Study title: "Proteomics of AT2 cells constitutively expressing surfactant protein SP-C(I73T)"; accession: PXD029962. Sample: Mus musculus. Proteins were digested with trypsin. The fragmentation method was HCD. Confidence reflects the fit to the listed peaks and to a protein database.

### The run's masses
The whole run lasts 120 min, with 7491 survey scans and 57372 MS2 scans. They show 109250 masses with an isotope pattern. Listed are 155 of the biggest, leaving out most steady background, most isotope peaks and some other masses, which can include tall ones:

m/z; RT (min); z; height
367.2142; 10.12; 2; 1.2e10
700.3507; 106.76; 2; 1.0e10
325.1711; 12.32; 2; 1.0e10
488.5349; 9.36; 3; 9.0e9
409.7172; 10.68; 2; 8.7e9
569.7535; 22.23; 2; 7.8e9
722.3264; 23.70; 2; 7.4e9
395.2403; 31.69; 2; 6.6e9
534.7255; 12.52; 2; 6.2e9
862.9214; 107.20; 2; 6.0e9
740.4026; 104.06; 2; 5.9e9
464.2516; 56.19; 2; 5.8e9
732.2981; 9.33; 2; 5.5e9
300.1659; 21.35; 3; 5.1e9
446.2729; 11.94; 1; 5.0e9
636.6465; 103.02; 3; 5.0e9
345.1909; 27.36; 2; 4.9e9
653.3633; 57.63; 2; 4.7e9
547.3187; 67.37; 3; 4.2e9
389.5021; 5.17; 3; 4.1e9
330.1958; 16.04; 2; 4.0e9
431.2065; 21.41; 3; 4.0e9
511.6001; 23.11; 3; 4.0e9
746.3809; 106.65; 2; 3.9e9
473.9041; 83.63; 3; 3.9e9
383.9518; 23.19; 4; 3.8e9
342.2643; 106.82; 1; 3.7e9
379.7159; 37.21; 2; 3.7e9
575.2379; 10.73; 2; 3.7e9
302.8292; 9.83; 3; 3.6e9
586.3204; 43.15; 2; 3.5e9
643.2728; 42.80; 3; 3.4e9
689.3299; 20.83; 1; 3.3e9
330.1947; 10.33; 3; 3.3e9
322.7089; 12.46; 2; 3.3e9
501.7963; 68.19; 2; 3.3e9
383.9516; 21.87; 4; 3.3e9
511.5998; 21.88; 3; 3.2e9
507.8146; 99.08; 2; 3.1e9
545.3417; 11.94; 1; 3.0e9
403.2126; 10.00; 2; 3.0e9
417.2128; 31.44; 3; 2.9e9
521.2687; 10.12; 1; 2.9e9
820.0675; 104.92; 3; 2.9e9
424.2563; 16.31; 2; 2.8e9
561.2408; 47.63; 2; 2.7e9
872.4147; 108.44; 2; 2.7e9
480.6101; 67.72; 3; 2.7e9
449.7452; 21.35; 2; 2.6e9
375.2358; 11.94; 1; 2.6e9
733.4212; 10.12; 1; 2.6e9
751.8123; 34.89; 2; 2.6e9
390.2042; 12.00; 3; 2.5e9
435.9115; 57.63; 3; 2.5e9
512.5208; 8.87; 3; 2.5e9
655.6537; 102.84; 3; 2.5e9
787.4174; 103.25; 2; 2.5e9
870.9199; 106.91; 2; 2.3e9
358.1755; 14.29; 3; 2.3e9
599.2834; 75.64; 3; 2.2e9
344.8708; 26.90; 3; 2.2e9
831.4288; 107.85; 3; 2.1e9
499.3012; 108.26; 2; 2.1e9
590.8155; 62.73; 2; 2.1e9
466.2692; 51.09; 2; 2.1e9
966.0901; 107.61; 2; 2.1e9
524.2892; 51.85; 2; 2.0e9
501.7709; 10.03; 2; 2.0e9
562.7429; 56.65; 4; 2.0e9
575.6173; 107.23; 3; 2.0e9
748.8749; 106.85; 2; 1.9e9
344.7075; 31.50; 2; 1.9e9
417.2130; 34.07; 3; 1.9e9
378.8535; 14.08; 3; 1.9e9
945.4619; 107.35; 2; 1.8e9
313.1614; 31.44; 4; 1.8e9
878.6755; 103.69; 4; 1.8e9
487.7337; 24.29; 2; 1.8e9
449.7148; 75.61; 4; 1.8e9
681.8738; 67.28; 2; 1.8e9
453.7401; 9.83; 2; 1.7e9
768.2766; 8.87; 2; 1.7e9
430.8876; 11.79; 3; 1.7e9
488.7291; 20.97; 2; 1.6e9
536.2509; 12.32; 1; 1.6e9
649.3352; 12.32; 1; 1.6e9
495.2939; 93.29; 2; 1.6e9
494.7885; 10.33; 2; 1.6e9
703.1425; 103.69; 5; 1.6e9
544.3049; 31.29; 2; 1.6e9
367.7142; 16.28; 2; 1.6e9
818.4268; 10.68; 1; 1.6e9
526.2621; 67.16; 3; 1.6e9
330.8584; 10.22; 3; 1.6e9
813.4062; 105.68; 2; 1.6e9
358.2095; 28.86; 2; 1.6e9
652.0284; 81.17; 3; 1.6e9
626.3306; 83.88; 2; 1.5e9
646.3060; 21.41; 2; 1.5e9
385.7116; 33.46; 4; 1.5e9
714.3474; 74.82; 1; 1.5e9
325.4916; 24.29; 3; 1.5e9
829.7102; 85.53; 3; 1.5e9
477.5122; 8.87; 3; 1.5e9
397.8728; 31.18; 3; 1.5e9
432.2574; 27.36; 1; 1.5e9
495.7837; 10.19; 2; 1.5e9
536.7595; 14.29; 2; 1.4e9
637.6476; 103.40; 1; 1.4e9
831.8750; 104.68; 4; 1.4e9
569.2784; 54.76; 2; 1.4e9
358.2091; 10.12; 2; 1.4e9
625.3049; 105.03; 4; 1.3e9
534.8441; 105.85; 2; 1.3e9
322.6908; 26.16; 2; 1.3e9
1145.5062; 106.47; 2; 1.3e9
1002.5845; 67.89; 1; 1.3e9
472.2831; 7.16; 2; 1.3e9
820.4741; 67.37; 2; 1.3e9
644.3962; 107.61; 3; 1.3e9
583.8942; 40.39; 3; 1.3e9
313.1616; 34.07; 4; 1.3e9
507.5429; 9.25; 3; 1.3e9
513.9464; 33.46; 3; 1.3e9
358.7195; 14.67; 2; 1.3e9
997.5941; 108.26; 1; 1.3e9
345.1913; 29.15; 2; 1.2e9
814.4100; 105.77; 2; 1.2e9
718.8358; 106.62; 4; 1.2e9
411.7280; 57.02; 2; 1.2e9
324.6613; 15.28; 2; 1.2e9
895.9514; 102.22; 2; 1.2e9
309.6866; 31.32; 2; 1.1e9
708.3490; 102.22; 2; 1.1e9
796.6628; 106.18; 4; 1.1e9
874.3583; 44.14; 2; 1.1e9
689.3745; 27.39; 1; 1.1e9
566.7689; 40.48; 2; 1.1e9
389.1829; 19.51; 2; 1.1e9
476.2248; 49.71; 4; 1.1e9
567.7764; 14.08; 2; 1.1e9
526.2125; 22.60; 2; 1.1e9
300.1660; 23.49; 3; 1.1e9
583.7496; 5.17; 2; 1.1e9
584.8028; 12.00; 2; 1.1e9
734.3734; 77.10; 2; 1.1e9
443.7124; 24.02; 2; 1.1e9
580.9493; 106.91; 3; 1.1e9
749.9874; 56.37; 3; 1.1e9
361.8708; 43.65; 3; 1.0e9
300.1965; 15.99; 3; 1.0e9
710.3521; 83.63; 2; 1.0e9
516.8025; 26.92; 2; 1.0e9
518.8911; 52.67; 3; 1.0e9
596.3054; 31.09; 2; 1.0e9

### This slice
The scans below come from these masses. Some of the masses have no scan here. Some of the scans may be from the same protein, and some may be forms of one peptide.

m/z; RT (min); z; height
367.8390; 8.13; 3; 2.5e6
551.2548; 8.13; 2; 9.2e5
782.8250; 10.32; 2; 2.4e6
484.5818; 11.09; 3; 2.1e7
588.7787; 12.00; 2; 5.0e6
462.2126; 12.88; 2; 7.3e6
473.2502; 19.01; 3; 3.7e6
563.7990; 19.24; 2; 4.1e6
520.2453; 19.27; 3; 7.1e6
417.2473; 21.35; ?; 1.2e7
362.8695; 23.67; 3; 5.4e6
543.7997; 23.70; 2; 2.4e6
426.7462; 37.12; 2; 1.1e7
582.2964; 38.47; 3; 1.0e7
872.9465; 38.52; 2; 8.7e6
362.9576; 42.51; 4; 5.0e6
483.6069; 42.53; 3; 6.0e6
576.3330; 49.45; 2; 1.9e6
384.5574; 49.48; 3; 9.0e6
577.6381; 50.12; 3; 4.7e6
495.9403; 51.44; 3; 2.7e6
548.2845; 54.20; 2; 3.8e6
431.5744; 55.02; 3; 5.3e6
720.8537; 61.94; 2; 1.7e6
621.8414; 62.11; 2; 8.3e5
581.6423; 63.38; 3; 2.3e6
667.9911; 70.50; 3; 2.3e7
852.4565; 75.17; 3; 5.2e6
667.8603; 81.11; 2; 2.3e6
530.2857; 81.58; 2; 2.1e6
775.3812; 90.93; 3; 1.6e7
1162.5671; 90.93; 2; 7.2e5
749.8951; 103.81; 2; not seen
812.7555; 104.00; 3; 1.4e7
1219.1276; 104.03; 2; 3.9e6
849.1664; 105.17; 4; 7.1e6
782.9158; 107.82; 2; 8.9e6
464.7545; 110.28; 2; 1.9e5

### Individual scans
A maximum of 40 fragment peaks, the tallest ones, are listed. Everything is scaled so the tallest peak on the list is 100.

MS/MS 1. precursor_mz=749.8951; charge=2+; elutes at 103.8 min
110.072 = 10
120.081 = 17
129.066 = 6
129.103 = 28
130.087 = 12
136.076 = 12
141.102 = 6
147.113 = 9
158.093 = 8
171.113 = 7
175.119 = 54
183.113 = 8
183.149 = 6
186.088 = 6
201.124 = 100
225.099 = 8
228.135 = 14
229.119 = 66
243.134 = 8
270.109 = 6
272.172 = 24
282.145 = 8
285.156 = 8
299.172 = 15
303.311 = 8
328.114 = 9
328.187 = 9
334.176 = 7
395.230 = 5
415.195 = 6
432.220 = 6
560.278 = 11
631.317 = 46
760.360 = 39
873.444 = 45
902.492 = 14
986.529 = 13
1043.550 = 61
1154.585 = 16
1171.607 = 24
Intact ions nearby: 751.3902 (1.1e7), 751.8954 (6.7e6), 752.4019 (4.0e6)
Peptide call: DLVQGLLEAQQER
How sure: 0.90
Alternatives: -
Matched peaks: 201.124 [a2], 229.119 [b2], 1043.550 [y9], 175.119 [y1], 631.317 [y5], 873.444 [y7], 760.360 [y6], 1171.607 [y10], 1154.585 [y10-NH3], 299.172 [int. QGL], 228.135 [int. VQ], 986.529 [y8], 560.278 [y4], 328.187 [b3], 243.134 [int. LE], 285.156 [int. VQG], 158.093 [y1-NH3], 171.113 [int. GL], 186.088 [int. QG], 415.195 [y3-NH3], 432.220 [y3]

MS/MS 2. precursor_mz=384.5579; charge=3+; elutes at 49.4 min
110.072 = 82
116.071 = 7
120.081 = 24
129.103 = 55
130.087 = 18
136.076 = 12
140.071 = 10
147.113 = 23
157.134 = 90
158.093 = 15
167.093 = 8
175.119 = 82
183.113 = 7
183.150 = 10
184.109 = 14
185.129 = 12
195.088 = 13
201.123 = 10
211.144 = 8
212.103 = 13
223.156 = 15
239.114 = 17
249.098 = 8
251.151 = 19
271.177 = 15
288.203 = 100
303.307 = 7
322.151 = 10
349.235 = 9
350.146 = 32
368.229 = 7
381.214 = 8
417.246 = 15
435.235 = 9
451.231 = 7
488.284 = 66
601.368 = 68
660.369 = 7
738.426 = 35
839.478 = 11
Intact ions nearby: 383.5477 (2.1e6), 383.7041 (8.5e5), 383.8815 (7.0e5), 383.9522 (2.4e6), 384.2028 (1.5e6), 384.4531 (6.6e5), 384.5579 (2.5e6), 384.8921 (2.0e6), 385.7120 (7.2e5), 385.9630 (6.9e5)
Peptide call: ALQTHLAELR
How sure: 0.99
Alternatives: -
Matched peaks: 288.203 [y2], 157.134 [a2], 175.119 [y1], 110.072 [H immonium], 601.368 [y5], 488.284 [y4], 738.426 [y6], 251.151 [int. HL], 239.114 [int. TH], 223.156 [int. HL-CO], 158.093 [y1-NH3], 417.246 [y3], 271.177 [y2-NH3], 185.129 [b2], 839.478 [y7], 451.231 [int. HLAE]

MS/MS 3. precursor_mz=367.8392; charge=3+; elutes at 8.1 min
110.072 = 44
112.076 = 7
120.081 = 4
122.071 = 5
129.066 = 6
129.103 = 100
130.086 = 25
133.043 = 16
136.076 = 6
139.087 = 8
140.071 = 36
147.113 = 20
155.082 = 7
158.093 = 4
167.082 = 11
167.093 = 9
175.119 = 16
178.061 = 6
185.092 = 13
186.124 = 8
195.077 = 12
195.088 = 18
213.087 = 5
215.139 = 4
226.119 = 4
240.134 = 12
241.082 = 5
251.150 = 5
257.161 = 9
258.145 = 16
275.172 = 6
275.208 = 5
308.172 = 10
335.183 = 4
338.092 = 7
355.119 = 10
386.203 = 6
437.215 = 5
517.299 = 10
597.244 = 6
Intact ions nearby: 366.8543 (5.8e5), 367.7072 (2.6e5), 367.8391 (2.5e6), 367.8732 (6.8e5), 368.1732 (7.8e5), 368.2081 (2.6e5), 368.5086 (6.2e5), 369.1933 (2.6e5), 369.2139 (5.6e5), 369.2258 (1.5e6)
Peptide call: ETC(+57.02)GHLEQK
How sure: 0.90
Alternatives: -
Matched peaks: 129.103 [y1-H2O], 110.072 [H immonium], 130.086 [y1-NH3], 147.113 [y1], 133.043 [C(cam) immonium], 258.145 [y2-NH3], 355.119 [int. C(+57.02)GH], 308.172 [int. GHL], 517.299 [y4], 257.161 [y2-H2O], 386.203 [y3-H2O], 275.172 [y2], 213.087 [b2-H2O], 437.215 [int. GHLE]

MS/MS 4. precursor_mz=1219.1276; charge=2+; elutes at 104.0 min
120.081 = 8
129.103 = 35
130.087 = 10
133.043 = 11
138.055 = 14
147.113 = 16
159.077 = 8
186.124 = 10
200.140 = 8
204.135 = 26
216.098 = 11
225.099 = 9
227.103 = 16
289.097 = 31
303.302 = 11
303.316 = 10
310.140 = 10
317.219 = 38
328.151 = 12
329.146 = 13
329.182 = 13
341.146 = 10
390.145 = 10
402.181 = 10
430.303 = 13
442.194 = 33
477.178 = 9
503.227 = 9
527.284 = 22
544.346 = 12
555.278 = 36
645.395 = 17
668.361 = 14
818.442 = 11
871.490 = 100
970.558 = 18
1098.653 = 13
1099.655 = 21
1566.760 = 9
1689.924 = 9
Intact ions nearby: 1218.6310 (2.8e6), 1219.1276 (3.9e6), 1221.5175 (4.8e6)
Peptide call: ASSTC(+57.02)QLTFEN(+0.98)VKVPETNILGK
How sure: 0.70
Alternatives: ASSTC(+57.02)QLTFENVKVPETNILGK via the M+1 peak, 0.10; ASSTC(+57.02)Q(+0.98)LTFENVKVPETNILGK, 0.10
Matched peaks (first sequence): 871.490 [y8], 317.219 [y3], 555.278 [int. PETNI], 129.103 [y1-H2O], 442.194 [int. PETN], 289.097 [int. C(+57.02)Q], 204.135 [y2], 970.558 [y9], 645.395 [y6], 227.103 [int. PE], 147.113 [y1], 668.361 [int. PETNIL], 1098.653 [y10], 329.146 [b4-H2O], 329.182 [int. TNI], 430.303 [y4], 544.346 [y5], 328.151 [int. PET], 216.098 [int. TN], 133.043 [C(cam) immonium], 390.145 [int. TC(+57.02)Q], 402.181 [int. C(+57.02)QL], 130.087 [y1-NH3], 186.124 [y2-H2O], 310.140 [int. PET-H2O], 503.227 [int. TC(+57.02)QL], 1566.760 [b14], 477.178 [int. STC(+57.02)Q], 120.081 [F immonium], 159.077 [b2]

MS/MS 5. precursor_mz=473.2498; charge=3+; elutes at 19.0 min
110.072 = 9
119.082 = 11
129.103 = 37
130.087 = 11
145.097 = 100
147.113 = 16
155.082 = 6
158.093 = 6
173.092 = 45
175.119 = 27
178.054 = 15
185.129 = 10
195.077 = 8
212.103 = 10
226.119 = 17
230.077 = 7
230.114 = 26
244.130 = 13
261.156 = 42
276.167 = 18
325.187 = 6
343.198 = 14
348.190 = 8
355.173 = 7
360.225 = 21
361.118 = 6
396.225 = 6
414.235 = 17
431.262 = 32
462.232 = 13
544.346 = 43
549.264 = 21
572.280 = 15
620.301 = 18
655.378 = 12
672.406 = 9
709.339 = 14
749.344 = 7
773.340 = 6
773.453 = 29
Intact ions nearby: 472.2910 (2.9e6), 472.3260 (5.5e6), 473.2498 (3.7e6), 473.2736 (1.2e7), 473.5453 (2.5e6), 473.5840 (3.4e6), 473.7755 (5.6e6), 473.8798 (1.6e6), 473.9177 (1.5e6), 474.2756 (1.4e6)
Peptide call: QKLAEVEASGETR
How sure: 0.99
Alternatives: -
Matched peaks: 175.119 [y1], 549.264 [y5], 276.167 [y2], 620.301 [y6], 462.232 [y4], 749.344 [y7], 158.093 [y1-NH3]

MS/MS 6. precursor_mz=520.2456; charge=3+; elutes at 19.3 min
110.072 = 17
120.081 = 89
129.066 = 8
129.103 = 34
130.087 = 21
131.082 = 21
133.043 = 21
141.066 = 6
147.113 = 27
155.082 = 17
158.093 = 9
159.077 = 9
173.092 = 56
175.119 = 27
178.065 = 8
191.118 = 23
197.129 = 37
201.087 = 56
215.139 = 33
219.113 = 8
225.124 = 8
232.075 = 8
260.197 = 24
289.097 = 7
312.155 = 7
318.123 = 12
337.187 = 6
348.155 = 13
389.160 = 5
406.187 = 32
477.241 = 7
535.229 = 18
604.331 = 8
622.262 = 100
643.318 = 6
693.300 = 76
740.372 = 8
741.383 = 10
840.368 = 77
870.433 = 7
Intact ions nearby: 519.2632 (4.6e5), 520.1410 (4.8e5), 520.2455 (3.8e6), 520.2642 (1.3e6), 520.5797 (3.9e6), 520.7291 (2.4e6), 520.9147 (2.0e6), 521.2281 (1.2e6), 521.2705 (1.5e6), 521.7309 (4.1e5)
Peptide call: ELSAC(+57.02)QEHNTELK
How sure: 0.99
Alternatives: -
Matched peaks: 129.103 [y1-H2O], 215.139 [a2], 147.113 [y1], 260.197 [y2], 130.087 [y1-NH3], 133.043 [C(cam) immonium], 110.072 [H immonium], 741.383 [y6], 225.124 [b2-H2O], 604.331 [y5], 870.433 [y7], 312.155 [b3-H2O]

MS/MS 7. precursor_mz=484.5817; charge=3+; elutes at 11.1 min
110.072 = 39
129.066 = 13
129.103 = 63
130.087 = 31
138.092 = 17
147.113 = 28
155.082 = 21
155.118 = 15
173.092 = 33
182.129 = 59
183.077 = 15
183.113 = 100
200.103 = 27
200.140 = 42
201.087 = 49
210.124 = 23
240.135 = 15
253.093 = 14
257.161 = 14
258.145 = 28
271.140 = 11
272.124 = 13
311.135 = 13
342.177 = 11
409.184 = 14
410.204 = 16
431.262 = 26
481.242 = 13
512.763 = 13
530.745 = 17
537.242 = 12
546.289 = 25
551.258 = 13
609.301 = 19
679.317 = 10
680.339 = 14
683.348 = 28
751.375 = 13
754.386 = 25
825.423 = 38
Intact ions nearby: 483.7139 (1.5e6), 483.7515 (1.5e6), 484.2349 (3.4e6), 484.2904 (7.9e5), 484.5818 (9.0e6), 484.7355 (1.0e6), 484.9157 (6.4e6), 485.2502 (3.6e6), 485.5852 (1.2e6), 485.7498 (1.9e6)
Peptide call: QVAEAQAAHDGVQK
How sure: 0.99
Alternatives: -
Matched peaks: 129.103 [y1-H2O], 201.087 [int. AE], 200.140 [a2], 110.072 [H immonium], 825.423 [y8], 173.092 [int. AE-CO], 130.087 [y1-NH3], 147.113 [y1], 258.145 [y2-NH3], 683.348 [y6], 200.103 [int. AQ], 431.262 [y4], 546.289 [y5], 754.386 [y7], 210.124 [b2-H2O], 609.301 [b6-H2O], 138.092 [y2(2+)], 530.745 [b11-H2O(2+)], 410.204 [b4-H2O], 183.077 [int. AE-H2O], 257.161 [y2-H2O], 680.339 [b7-H2O], 409.184 [int. HDGV], 253.093 [int. HD], 751.375 [b8-H2O], 481.242 [b5-H2O], 272.124 [int. AEA], 512.763 [y10(2+)], 271.140 [int. AQA], 342.177 [y6(2+)]

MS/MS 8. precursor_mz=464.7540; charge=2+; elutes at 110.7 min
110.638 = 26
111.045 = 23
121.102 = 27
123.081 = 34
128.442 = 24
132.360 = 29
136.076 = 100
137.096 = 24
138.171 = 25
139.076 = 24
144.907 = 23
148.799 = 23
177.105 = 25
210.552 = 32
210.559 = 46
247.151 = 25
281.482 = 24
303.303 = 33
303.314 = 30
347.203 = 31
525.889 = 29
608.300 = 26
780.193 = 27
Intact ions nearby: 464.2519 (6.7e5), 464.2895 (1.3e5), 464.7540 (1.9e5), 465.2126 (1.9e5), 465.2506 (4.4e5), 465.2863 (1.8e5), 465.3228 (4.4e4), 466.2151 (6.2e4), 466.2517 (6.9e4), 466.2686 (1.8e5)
Peptide call: RSPSPGATR
How sure: 0.60
Alternatives: -
Matched peaks: 347.203 [y3]

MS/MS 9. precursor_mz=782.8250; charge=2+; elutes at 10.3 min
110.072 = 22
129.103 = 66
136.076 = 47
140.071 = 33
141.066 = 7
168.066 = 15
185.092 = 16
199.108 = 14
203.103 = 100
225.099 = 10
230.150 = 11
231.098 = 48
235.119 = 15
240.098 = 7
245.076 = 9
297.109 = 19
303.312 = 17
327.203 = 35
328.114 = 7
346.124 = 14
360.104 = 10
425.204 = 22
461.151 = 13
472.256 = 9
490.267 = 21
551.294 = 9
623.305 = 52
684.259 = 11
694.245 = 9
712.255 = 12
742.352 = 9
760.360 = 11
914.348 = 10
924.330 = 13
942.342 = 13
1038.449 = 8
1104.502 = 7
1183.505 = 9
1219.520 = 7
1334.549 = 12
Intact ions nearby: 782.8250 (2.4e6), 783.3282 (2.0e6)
Peptide call: TEDDEQSHPTKYD
How sure: 0.99
Alternatives: -
Matched peaks: 203.103 [a2], 623.305 [y5], 231.098 [b2], 136.076 [Y immonium], 327.203 [int. PTK], 425.204 [y3], 110.072 [H immonium], 490.267 [int. PTKY], 297.109 [y2], 235.119 [int. HP], 199.108 [int. PT], 346.124 [b3], 461.151 [b4], 924.330 [b8-H2O], 942.342 [b8], 1334.549 [y11], 760.360 [y6], 230.150 [int. TK], 225.099 [int. SH], 360.104 [int. EDD], 914.348 [a8], 245.076 [int. ED], 742.352 [y6-H2O], 1219.520 [y10], 328.114 [b3-H2O], 1104.502 [y9]

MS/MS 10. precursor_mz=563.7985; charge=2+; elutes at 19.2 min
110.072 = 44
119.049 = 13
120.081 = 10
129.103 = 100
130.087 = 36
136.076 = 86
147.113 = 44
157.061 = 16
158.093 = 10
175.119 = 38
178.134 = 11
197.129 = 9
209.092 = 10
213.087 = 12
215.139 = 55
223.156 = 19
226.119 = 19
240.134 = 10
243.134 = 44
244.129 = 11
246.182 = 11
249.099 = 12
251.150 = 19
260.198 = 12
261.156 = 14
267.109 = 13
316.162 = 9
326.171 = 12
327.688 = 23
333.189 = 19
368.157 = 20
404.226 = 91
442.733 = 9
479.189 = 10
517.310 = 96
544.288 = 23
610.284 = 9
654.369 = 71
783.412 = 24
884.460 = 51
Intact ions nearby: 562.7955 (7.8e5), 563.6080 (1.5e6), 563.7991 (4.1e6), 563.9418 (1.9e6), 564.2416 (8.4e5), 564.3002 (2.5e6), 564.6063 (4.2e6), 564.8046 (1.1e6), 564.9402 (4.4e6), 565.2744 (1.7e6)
Peptide call: LETEHLASAR
How sure: 0.99
Alternatives: -
Matched peaks: 517.310 [y5], 404.226 [y4], 654.369 [y6], 215.139 [a2], 884.460 [y8], 110.072 [H immonium], 243.134 [b2], 175.119 [y1], 783.412 [y7], 327.688 [y6(2+)], 368.157 [int. TEH], 251.150 [int. HL], 333.189 [y3], 223.156 [int. HL-CO], 267.109 [int. EH], 249.099 [int. EH-H2O], 326.171 [b3-H2O], 158.093 [y1-NH3], 610.284 [b5], 442.733 [y8(2+)], 316.162 [y3-NH3]

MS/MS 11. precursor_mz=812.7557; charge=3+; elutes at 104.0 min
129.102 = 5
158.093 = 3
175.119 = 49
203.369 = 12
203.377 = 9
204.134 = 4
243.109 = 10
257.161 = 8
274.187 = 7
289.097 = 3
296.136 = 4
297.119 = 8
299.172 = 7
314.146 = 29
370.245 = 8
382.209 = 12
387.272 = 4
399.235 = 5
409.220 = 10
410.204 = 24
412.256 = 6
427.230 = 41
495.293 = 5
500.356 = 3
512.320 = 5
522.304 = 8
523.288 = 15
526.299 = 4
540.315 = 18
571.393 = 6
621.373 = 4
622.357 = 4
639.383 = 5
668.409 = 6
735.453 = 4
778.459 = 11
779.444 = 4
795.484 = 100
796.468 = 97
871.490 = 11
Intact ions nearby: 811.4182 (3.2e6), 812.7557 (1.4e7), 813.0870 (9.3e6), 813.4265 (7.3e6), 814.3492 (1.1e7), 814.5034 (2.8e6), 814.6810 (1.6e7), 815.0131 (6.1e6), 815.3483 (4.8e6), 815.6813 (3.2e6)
Peptide call: ASSTC(+57.02)QLTFENVKVPETNILGK
How sure: 0.60
Alternatives: -
Matched peaks: 871.490 [y8], 129.102 [y1-H2O], 204.134 [y2]

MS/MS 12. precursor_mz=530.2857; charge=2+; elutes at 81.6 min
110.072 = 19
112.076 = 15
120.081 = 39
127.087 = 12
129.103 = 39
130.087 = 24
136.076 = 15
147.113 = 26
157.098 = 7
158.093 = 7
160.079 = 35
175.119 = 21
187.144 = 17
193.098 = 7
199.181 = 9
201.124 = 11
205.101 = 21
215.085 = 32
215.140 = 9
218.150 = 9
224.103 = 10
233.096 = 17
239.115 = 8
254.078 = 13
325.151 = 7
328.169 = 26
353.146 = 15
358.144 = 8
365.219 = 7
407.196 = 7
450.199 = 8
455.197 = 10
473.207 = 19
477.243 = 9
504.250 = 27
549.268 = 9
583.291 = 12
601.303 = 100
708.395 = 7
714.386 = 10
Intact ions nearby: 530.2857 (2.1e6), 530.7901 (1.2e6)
Peptide call: MTILPPMEK
How sure: 0.99
Alternatives: -
Matched peaks: 601.303 [y5], 129.103 [y1-H2O], 215.085 [b2-H2O], 504.250 [y4], 147.113 [y1], 328.169 [b3-H2O], 130.087 [y1-NH3], 205.101 [a2], 187.144 [int. TI-CO], 233.096 [b2], 583.291 [y5-H2O], 714.386 [y6], 455.197 [int. PPME], 215.140 [int. TI], 358.144 [int. PME], 407.196 [y3]

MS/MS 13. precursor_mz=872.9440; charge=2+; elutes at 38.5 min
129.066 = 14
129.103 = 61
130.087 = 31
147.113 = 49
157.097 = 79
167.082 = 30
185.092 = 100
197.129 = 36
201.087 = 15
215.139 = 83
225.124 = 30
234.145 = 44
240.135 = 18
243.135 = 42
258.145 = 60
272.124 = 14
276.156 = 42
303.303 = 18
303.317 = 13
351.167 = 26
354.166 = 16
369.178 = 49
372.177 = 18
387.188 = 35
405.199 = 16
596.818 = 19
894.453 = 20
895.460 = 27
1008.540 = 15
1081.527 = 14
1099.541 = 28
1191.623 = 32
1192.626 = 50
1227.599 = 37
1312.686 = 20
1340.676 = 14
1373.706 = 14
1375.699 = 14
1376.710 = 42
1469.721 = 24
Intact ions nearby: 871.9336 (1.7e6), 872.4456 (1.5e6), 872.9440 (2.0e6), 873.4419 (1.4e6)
Peptide call: ELEASQGRVEQLEEK
How sure: 0.99
Alternatives: -
Matched peaks: 215.139 [a2], 129.103 [y1-H2O], 258.145 [y2-H2O], 147.113 [y1], 276.156 [y2], 243.135 [b2], 1227.599 [b11], 387.188 [y3-H2O], 130.087 [y1-NH3], 225.124 [b2-H2O], 1099.541 [b10], 1469.721 [b13], 1312.686 [a12], 372.177 [b3], 405.199 [y3], 354.166 [b3-H2O], 201.087 [int. EA], 1081.527 [b10-H2O], 1340.676 [b12], 1373.706 [y12]

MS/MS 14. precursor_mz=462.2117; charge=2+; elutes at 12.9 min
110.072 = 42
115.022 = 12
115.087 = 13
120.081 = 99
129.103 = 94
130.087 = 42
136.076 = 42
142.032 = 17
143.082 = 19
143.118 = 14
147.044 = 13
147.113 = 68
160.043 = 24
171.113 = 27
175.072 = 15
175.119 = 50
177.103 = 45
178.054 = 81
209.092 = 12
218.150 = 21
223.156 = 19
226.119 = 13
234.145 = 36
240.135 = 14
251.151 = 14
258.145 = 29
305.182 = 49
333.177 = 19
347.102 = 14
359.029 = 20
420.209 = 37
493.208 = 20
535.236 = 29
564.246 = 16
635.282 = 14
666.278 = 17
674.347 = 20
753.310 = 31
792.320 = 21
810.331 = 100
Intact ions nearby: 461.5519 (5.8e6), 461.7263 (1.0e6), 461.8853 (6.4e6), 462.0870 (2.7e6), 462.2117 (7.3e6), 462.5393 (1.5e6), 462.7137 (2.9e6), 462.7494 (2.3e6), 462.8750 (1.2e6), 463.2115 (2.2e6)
Peptide call: IGSMDDSAK
How sure: 0.99
Alternatives: -
Matched peaks: 810.331 [y8], 129.103 [y1-H2O], 147.113 [y1], 305.182 [y3], 130.087 [y1-NH3], 420.209 [y4], 753.310 [y7], 535.236 [y5], 258.145 [b3], 171.113 [b2], 792.320 [y8-H2O], 218.150 [y2], 666.278 [y6], 240.135 [b3-H2O], 143.118 [a2]
Probably mixed in: GFNKETAAAC(+57.02)GEK, 3+, precursor 461.55. Ions: 333.177 [y3], 493.208 [y4], 564.246 [y5], 635.282 [y6]

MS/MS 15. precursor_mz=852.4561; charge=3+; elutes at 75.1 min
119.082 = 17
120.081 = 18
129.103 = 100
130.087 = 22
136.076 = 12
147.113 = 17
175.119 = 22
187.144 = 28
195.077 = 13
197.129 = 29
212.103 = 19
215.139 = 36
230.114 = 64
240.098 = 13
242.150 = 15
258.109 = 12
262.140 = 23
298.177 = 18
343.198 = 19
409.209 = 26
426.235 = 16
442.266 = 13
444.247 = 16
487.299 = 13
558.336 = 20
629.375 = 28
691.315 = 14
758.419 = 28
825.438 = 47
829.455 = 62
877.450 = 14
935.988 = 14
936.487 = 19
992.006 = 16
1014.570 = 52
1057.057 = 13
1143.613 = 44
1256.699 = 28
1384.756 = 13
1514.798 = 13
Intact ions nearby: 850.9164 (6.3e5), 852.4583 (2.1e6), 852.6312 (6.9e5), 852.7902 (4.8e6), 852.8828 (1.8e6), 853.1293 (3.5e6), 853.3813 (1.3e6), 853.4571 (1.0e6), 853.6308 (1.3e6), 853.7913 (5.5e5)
Peptide call: LTTQLQTQQEQLEGKAEAAQLAR
How sure: 0.99
Alternatives: -
Matched peaks: 230.114 [int. TQ], 829.455 [y8], 1014.570 [y10], 1143.613 [y11], 215.139 [b2], 197.129 [b2-H2O], 758.419 [y7], 629.375 [y6], 1256.699 [y12], 187.144 [a2], 175.119 [y1], 558.336 [y5], 343.198 [int. TQL], 212.103 [int. TQ-H2O], 936.487 [y17(2+) iso1], 298.177 [b3-H2O], 444.247 [b4], 426.235 [b4-H2O], 242.150 [int. QL], 935.988 [y17(2+)], 487.299 [y4], 1384.756 [y13], 240.098 [int. QE-H2O], 258.109 [int. QE]

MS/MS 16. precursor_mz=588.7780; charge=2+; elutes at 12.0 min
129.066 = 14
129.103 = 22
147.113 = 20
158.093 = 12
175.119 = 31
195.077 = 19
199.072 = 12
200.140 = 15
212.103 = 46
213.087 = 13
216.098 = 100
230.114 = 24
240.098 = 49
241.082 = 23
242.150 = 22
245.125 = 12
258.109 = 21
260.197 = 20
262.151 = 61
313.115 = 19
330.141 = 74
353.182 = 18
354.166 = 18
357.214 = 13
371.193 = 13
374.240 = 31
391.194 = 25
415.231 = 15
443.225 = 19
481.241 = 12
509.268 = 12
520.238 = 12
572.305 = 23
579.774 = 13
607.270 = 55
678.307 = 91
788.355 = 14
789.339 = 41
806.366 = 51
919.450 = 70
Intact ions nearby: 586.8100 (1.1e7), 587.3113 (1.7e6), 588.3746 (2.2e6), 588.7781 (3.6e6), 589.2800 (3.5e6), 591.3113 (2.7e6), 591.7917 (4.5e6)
Peptide call: QELQASEESR
How sure: 0.99
Alternatives: -
Matched peaks: 678.307 [y6], 919.450 [y8], 262.151 [y2], 607.270 [y5], 806.366 [y7], 240.098 [b2-H2O], 789.339 [y7-NH3], 175.119 [y1], 391.194 [y3], 230.114 [a2], 241.082 [b2-NH3], 242.150 [int. LQ], 258.109 [b2], 353.182 [b3-H2O], 354.166 [b3-NH3], 788.355 [y7-H2O], 579.774 [p-H2O(2+)], 371.193 [b3], 481.241 [b4-H2O], 520.238 [y4], 245.125 [y2-NH3], 158.093 [y1-NH3]

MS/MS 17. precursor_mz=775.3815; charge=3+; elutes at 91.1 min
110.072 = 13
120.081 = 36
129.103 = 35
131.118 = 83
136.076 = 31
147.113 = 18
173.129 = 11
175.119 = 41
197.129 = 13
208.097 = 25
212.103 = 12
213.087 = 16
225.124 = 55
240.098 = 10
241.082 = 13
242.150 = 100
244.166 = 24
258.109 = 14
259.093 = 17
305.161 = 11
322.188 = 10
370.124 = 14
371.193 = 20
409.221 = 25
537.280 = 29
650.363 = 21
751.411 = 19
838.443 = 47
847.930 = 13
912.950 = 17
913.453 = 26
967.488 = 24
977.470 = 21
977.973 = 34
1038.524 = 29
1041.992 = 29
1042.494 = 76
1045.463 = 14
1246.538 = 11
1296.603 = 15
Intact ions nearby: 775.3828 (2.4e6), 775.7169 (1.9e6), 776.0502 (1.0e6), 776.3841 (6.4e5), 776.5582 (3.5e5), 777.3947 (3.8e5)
Peptide call: LQEEMLQREEAESTLQSFR
How sure: 0.99
Alternatives: -
Matched peaks: 242.150 [b2], 225.124 [b2-NH3], 838.443 [y7], 175.119 [y1], 120.081 [F immonium], 977.973 [y16(2+) iso1], 537.280 [y4], 1038.524 [y9], 1041.992 [y17(2+)], 913.453 [y15(2+) iso1], 409.221 [y3], 967.488 [y8], 650.363 [y5], 977.470 [y16(2+)], 371.193 [b3], 751.411 [y6], 259.093 [int. EE], 912.950 [y15(2+)], 1296.603 [y11], 258.109 [int. QE], 241.082 [int. EE-H2O], 305.161 [y2-NH3], 240.098 [int. QE-H2O], 322.188 [y2]

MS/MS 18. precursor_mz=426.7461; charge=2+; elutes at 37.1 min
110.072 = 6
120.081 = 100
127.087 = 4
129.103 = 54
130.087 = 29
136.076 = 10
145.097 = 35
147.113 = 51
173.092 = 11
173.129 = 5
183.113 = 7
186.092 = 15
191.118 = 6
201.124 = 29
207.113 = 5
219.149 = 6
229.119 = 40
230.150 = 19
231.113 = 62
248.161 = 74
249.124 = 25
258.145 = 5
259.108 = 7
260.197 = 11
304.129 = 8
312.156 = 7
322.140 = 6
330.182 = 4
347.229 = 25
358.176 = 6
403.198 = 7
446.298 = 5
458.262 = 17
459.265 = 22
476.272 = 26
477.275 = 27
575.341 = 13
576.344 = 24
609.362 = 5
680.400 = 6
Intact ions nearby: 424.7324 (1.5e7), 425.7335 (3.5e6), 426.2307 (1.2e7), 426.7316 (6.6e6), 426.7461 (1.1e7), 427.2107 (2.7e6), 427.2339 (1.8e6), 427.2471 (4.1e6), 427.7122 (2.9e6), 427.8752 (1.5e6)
Peptide call: TAAYSVLK
How sure: 0.98
Alternatives: -
Matched peaks: 129.103 [y1-H2O], 147.113 [y1], 145.097 [a2], 130.087 [y1-NH3], 173.092 [b2], 260.197 [y2], 136.076 [Y immonium], 680.400 [y6], 446.298 [y4], 609.362 [y5]

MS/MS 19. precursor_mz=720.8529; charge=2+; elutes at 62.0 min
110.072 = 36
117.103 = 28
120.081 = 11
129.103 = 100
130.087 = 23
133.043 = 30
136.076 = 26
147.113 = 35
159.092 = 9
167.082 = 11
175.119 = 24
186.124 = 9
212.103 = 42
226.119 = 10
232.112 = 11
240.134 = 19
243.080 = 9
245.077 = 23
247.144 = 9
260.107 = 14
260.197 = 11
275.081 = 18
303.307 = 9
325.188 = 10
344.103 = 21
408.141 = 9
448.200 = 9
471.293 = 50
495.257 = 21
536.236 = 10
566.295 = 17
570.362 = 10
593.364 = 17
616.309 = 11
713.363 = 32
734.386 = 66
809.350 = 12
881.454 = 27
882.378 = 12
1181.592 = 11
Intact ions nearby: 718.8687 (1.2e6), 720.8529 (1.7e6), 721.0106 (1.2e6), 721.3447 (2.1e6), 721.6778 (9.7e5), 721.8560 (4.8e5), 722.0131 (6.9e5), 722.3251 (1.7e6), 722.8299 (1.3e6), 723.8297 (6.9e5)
Peptide call: VC(+57.02)GGSVFPAAGAGYK
How sure: 0.90
Alternatives: -
Matched peaks: 129.103 [y1-H2O], 734.386 [y8], 147.113 [y1], 133.043 [C(cam) immonium], 881.454 [y9], 136.076 [Y immonium], 130.087 [y1-NH3], 495.257 [y5], 240.134 [int. PAA], 275.081 [int. C(+57.02)GG], 566.295 [y6], 260.107 [b2], 1181.592 [y13], 120.081 [F immonium], 232.112 [a2]
Probably mixed in: KYEDIC(+57.02)PSTHNMDVPNIK, 3+, precursor 721.01. Ions: 260.197 [y2], 471.293 [y4], 536.236 [b4], 570.362 [y5], 809.350 [b6]

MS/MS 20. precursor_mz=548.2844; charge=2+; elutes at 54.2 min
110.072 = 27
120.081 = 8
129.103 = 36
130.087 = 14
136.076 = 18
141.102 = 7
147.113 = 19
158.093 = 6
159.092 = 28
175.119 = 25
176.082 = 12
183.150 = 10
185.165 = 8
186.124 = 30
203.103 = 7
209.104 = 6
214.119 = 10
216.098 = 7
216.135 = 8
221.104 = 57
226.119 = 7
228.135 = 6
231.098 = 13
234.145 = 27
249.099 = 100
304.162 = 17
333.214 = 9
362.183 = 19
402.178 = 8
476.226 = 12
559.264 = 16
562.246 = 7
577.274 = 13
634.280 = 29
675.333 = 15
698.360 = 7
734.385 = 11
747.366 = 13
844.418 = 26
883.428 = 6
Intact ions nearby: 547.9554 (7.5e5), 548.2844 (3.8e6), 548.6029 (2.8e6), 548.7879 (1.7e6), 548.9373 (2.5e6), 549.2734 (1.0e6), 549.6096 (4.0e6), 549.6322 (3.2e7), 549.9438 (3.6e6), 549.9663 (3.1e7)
Peptide call: (-17.03)-QHINTWVSK
How sure: 0.99
Alternatives: -
Matched peaks: 249.099 [b2], 221.104 [a2], 129.103 [y1-H2O], 159.092 [W immonium], 234.145 [y2], 110.072 [H immonium], 844.418 [b7-H2O], 147.113 [y1], 362.183 [b3], 559.264 [b5-H2O], 130.087 [y1-NH3], 577.274 [b5], 476.226 [b4], 734.385 [y6], 333.214 [y3], 216.135 [y2-H2O], 402.178 [int. NTW], 216.098 [int. NT], 228.135 [int. IN]

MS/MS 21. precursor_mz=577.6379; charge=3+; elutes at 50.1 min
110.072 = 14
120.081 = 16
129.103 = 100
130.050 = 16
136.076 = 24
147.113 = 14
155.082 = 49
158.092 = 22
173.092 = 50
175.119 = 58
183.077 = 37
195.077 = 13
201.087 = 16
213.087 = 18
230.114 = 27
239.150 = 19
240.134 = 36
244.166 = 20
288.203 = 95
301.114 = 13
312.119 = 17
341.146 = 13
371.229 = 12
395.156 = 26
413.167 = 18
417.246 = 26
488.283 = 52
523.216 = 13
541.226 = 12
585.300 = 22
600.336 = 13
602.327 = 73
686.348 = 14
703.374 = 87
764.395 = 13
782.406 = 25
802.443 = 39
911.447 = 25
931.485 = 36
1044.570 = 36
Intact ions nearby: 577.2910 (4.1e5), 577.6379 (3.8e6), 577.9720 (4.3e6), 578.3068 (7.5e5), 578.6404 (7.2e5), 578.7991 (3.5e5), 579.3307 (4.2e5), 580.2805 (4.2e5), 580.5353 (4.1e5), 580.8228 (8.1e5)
Peptide call: EAETQKLEVTNAELR
How sure: 0.99
Alternatives: -
Matched peaks: 288.203 [y2], 703.374 [y6], 602.327 [y5], 175.119 [y1], 488.283 [y4], 173.092 [a2], 802.443 [y7], 183.077 [b2-H2O], 931.485 [y8], 1044.570 [y9], 230.114 [int. TQ], 417.246 [y3], 911.447 [b8-H2O], 782.406 [b7-H2O], 585.300 [y5-NH3], 158.092 [y1-NH3], 413.167 [b4-H2O], 312.119 [b3-H2O], 201.087 [b2], 686.348 [y6-NH3], 371.229 [int. KLE], 541.226 [b5-H2O]

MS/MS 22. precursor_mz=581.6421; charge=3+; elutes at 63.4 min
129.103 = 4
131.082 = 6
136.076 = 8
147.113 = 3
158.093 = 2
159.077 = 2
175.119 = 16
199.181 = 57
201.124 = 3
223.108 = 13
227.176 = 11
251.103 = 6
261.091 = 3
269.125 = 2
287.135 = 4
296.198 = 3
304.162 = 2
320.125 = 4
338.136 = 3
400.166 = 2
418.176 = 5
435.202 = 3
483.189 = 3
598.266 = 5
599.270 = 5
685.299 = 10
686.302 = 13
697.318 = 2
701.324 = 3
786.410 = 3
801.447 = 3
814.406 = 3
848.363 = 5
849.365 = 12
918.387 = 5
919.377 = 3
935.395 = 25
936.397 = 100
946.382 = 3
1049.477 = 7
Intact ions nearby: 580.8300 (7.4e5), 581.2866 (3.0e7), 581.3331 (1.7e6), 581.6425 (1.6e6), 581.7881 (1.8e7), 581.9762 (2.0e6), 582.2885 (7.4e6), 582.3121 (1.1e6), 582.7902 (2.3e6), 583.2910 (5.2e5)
Peptide call: SAADREALQGEIQNLK
How sure: 0.90
Alternatives: -
Matched peaks: 131.082 [a2], 129.103 [y1-H2O], 701.324 [b7], 814.406 [b8], 801.447 [y7], 786.410 [a8], 147.113 [y1], 159.077 [b2]
Probably mixed in: LISYSYMER, 2+, precursor 581.29. Ions: 175.119 [y1], 227.176 [b2], 304.162 [y2], 435.202 [y3], 598.266 [y4], 685.299 [y5], 848.363 [y6], 935.395 [y7]

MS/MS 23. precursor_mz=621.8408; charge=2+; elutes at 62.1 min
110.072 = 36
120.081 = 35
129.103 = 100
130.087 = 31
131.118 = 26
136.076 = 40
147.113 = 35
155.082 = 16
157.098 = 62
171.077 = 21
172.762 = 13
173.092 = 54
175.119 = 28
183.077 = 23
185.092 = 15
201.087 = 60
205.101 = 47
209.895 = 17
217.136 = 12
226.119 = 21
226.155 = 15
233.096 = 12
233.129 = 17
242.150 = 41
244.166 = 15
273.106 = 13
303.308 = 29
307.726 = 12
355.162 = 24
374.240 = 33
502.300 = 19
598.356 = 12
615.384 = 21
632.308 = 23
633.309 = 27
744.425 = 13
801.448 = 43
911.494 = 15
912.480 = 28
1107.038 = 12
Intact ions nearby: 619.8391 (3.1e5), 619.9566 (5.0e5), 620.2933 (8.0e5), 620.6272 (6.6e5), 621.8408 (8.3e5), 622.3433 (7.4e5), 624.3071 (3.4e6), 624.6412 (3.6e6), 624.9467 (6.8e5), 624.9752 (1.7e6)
Against scan 22, this peptide measures about 500.24 Da lighter. Shared peaks include that scan's y1 and y7. Shifted by that mass: that scan's b7 to 201.087 (b2 here).
Peptide call: EALQGEIQNLK
How sure: 0.99
Alternatives: -
Matched peaks: 129.103 [y1-H2O], 201.087 [b2], 173.092 [a2], 801.448 [y7], 147.113 [y1], 374.240 [y3], 130.087 [y1-NH3], 912.480 [y8-NH3], 183.077 [b2-H2O], 615.384 [y5], 502.300 [y4], 911.494 [y8-H2O], 744.425 [y6], 598.356 [y5-NH3]

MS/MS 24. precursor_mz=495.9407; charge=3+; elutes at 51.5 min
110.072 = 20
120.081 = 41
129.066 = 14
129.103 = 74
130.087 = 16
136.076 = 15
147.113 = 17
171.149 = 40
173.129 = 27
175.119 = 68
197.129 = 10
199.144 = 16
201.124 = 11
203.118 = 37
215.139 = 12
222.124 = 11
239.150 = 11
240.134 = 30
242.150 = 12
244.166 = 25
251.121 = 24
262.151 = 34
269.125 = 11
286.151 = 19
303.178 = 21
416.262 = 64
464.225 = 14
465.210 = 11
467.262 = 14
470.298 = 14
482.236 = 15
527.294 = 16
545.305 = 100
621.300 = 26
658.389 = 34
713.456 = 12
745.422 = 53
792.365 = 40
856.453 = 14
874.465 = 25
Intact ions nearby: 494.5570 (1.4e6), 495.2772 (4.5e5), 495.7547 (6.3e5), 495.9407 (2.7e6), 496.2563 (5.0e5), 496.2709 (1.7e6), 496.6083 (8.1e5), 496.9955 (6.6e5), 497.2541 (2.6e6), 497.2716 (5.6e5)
Peptide call: QKNLQESLELQR
How sure: 0.99
Alternatives: -
Matched peaks: 545.305 [y4], 175.119 [y1], 416.262 [y3], 745.422 [y6], 120.081 [b2-H2O(2+)], 658.389 [y5], 240.134 [b2-NH3], 173.129 [int. SL-CO], 874.465 [y7], 303.178 [y2], 286.151 [y2-NH3], 527.294 [y4-H2O], 467.262 [b4-NH3], 856.453 [y7-H2O], 242.150 [int. LQ], 201.124 [int. SL], 239.150 [b2-H2O]

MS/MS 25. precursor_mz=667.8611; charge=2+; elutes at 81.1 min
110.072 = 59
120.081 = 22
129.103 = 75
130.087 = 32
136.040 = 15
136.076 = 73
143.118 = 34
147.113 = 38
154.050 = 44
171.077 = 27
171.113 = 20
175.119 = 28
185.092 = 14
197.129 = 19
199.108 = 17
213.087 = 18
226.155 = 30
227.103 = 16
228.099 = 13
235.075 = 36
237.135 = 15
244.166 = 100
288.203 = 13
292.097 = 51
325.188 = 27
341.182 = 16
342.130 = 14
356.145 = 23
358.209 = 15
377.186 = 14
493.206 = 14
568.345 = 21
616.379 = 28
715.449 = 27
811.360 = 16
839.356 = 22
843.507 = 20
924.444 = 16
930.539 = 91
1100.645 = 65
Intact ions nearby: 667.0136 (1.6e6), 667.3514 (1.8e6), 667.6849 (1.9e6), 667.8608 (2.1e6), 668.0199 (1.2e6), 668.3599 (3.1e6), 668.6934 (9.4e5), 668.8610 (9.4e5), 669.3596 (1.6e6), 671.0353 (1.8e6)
Peptide call: SM(+15.99)GLSQVNTLLR
How sure: 0.99
Alternatives: -
Matched peaks: 930.539 [y8], 1100.645 [y10], 292.097 [b3], 235.075 [b2], 616.379 [y5], 175.119 [y1], 715.449 [y6], 171.077 [b2-CH4SO], 843.507 [y7], 341.182 [b4-CH4SO], 228.099 [b3-CH4SO], 288.203 [y2]

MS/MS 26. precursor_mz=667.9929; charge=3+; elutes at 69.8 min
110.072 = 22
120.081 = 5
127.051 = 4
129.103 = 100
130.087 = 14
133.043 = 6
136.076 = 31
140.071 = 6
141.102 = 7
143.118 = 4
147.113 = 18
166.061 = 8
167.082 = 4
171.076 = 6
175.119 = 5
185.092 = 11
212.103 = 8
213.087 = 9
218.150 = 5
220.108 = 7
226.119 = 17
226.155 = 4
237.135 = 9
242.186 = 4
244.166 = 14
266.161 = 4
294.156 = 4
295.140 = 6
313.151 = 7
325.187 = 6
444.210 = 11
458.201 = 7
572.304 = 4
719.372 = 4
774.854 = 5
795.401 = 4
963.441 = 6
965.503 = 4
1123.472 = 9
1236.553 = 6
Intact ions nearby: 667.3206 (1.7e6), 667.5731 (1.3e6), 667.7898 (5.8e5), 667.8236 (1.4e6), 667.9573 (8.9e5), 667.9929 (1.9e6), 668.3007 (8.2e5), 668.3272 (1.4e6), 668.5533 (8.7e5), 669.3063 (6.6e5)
Peptide call: unknown

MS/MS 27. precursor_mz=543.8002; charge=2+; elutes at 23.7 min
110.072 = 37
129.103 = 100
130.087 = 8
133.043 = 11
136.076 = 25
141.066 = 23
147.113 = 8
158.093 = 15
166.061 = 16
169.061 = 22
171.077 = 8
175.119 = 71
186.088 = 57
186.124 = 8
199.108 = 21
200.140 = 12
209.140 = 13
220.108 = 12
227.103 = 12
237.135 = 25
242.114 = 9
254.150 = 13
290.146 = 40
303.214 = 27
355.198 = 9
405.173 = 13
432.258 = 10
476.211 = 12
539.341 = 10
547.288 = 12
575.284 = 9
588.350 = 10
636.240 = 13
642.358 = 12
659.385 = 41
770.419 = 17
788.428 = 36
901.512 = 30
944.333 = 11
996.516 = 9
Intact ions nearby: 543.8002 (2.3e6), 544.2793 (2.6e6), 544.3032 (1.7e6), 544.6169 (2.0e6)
Peptide call: ANLENLEKR
How sure: 0.99
Alternatives: -
Matched peaks: 175.119 [y1], 186.088 [b2], 659.385 [y5], 788.428 [y6], 901.512 [y7], 303.214 [y2], 169.061 [b2-NH3], 770.419 [y6-H2O], 158.093 [a2], 642.358 [y5-NH3], 432.258 [y3]

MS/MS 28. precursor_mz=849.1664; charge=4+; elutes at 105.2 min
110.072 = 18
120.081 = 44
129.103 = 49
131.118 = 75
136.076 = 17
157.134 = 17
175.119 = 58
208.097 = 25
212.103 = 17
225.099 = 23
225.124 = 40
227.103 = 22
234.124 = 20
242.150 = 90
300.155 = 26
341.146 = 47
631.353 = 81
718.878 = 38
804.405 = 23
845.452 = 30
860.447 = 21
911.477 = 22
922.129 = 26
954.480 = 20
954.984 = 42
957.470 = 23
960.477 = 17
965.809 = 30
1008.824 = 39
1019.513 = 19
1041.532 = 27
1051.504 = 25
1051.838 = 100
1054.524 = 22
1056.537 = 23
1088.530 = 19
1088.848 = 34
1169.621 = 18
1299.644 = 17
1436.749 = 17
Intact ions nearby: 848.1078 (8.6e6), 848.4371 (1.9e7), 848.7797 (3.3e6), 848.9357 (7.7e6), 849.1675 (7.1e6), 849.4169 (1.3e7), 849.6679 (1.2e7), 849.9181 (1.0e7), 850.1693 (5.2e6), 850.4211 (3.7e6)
Peptide call: LQEEMLQREEAESTLQSFRQDVDNASLAR
How sure: 0.90
Alternatives: -
Matched peaks: 242.150 [b2], 631.353 [y6], 175.119 [y1], 120.081 [F immonium], 954.984 [y17(2+) iso1], 225.124 [b2-NH3], 845.452 [y8], 1051.504 [y27(3+)], 1054.524 [y19(2+)], 860.447 [y15(2+)], 954.480 [y17(2+)], 1088.530 [y10], 960.477 [y9]

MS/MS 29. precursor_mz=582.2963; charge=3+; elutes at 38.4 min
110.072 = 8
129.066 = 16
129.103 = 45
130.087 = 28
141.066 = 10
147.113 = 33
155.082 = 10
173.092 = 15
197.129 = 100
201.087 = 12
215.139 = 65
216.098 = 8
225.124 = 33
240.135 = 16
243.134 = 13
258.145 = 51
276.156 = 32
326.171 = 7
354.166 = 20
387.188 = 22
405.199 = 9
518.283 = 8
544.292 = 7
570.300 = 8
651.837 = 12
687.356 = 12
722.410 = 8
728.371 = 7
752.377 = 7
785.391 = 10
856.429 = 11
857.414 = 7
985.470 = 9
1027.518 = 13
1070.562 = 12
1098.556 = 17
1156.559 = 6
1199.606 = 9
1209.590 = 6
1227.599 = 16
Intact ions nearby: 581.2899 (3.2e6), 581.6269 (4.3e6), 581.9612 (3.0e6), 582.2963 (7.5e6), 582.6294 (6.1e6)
The same neutral mass as scan 13, in a different charge state and at about the same time. Shared peaks include that scan's b2, b11, y1, y2 and y3.
Peptide call: ELEASQGRVEQLEEK
How sure: 0.99
Alternatives: -
Matched peaks: 215.139 [a2], 258.145 [y2-H2O], 129.103 [y1-H2O], 147.113 [y1], 225.124 [b2-H2O], 276.156 [y2], 130.087 [y1-NH3], 387.188 [y3-H2O], 354.166 [b3-H2O], 1227.599 [b11], 173.092 [int. EA-CO], 243.134 [b2], 687.356 [y12(2+)], 201.087 [int. EA], 651.837 [y11(2+)], 405.199 [y3], 1199.606 [a11], 216.098 [int. SQ], 518.283 [y4], 544.292 [y9(2+)], 1209.590 [b11-H2O]

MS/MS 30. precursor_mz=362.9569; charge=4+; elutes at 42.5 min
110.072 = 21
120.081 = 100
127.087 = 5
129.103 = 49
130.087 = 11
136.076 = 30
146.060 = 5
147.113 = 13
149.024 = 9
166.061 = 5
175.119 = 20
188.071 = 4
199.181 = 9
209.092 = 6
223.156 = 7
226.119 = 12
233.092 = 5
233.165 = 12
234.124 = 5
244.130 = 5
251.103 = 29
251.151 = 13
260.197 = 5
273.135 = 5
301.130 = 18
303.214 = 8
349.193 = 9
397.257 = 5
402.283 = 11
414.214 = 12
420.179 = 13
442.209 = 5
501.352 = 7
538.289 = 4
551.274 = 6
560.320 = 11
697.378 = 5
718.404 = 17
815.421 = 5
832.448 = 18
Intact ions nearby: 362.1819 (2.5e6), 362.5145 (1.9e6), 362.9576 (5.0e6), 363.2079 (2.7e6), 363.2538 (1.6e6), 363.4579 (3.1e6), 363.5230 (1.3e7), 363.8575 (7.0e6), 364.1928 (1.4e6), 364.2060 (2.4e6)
Peptide call: FLIDKNGC(+57.02)VVKR
How sure: 0.99
Alternatives: -
Matched peaks: 120.081 [F immonium], 175.119 [y1], 832.448 [y7], 718.404 [y6], 233.165 [a2], 402.283 [y3], 303.214 [y2], 501.352 [y4], 815.421 [y7-NH3], 538.289 [y9(2+)]

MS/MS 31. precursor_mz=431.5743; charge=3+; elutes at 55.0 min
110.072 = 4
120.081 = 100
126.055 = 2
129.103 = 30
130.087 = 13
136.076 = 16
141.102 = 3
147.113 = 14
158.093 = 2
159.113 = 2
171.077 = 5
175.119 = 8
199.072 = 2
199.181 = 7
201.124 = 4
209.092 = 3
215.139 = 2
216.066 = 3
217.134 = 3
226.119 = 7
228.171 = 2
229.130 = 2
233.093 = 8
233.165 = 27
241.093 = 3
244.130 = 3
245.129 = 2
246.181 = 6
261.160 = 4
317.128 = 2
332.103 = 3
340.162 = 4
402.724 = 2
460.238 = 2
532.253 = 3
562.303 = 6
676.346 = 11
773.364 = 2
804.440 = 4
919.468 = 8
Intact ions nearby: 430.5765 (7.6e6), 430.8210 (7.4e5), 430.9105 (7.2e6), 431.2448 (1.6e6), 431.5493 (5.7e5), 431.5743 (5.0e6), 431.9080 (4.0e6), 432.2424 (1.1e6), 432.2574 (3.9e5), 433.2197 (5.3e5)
Against scan 30, this peptide measures about 156.10 Da lighter. Shifted by that mass, divided by the ion's charge: that scan's y2 to 147.113 (y1 here), y3 to 246.181 (y2 here), y6 to 562.303 (y5 here), y7 to 676.346 (y6 here), y9(2+) to 460.238 (y8(2+) here).
Peptide call: FLIDKNGC(+57.02)VVK
How sure: 0.99
Alternatives: -
Matched peaks: 120.081 [F immonium], 129.103 [y1-H2O], 233.165 [a2], 147.113 [y1], 130.087 [y1-NH3], 676.346 [y6], 919.468 [y8], 562.303 [y5], 246.181 [y2], 804.440 [y7], 261.160 [b2], 332.103 [int. NGC(+57.02)], 244.130 [int. DK], 317.128 [int. GC(+57.02)V], 402.724 [y7(2+)], 460.238 [y8(2+)], 228.171 [y2-H2O]

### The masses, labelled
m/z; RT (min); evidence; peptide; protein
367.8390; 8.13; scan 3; ETC(+57.02)GHLEQK; Crocc2
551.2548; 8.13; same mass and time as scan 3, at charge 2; ETC(+57.02)GHLEQK; Crocc2
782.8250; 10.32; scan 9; TEDDEQSHPTKYD; Cldn18
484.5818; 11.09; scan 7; QVAEAQAAHDGVQK; Crocc2
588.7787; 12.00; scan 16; QELQASEESR; Crocc2
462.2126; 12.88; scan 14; IGSMDDSAK; Cldn18
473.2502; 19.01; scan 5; QKLAEVEASGETR; Crocc2
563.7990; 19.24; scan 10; LETEHLASAR; Crocc2
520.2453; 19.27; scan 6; ELSAC(+57.02)QEHNTELK; Ccdc170
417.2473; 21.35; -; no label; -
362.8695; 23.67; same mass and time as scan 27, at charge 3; ANLENLEKR; Atp6v1c2
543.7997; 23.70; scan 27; ANLENLEKR; Atp6v1c2
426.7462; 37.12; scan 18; TAAYSVLK; Atp6v1c2
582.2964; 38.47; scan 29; ELEASQGRVEQLEEK; Crocc2
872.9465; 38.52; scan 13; ELEASQGRVEQLEEK; Crocc2
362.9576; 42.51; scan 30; FLIDKNGC(+57.02)VVKR; Gpx4
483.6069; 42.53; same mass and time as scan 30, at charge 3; FLIDKNGC(+57.02)VVKR; Gpx4
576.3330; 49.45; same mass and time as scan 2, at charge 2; ALQTHLAELR; Crocc2
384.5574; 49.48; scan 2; ALQTHLAELR; Crocc2
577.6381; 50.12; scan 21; EAETQKLEVTNAELR; Crocc2
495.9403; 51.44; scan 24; QKNLQESLELQR; Crocc2
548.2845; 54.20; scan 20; (-17.03)-QHINTWVSK; Serpinb9
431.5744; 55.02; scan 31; FLIDKNGC(+57.02)VVK; Gpx4
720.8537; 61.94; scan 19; VC(+57.02)GGSVFPAAGAGYK; Inpp1
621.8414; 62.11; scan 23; EALQGEIQNLK; Crocc2
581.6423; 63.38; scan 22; SAADREALQGEIQNLK; Crocc2
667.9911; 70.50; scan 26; no label; -
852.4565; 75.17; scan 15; LTTQLQTQQEQLEGKAEAAQLAR; Crocc2
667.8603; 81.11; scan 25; SM(+15.99)GLSQVNTLLR; Crocc2
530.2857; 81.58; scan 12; MTILPPMEK; Gpt
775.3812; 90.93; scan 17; LQEEMLQREEAESTLQSFR; Vim
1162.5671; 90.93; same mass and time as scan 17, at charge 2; LQEEMLQREEAESTLQSFR; Vim
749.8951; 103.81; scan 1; DLVQGLLEAQQER; Crocc2
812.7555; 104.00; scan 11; ASSTC(+57.02)QLTFENVKVPETNILGK (uncertain); Acadsb, if the peptide is right
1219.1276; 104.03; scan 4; ASSTC(+57.02)QLTFEN(+0.98)VKVPETNILGK (modification uncertain); Acadsb
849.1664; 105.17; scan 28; LQEEMLQREEAESTLQSFRQDVDNASLAR; Vim
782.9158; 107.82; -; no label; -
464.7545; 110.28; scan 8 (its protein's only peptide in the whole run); RSPSPGATR (uncertain); Speg, if the peptide is right (rests on one peptide)

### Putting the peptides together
- Scans 1, 2, 3, 5, 7, 10, 13, 15, 16, 21, 22, 23, 24, 25 and 29: 14 peptides of Ciliary rootlet coiled-coil protein 2 (Crocc2, F6XLV1). These scans cover residues 163-174, 230-239, 528-542, 565-579, 711-719, 824-846, 935-950, 1072-1081, 1208-1233, 1240-1252, 1400-1412 and 1478-1487 of its 1638 residues.
- Scans 9 and 14: 2 peptides of Claudin-18 (Cldn18, P56857). These scans cover residues 106-114 and 250-262 of its 264 residues.
- Scans 17 and 28: 2 peptides of Vimentin (Vim, P20152). These scans cover residues 189-217 of its 466 residues.
- Scans 18 and 27: 2 peptides of V-type proton ATPase subunit C 2 (Atp6v1c2, Q99L60). These scans cover residues 139-155 of its 427 residues.
- Scans 30 and 31: 2 peptides of Phospholipid hydroperoxide glutathione peroxidase GPX4 (Gpx4, O70325). These scans cover residues 168-179 of its 197 residues.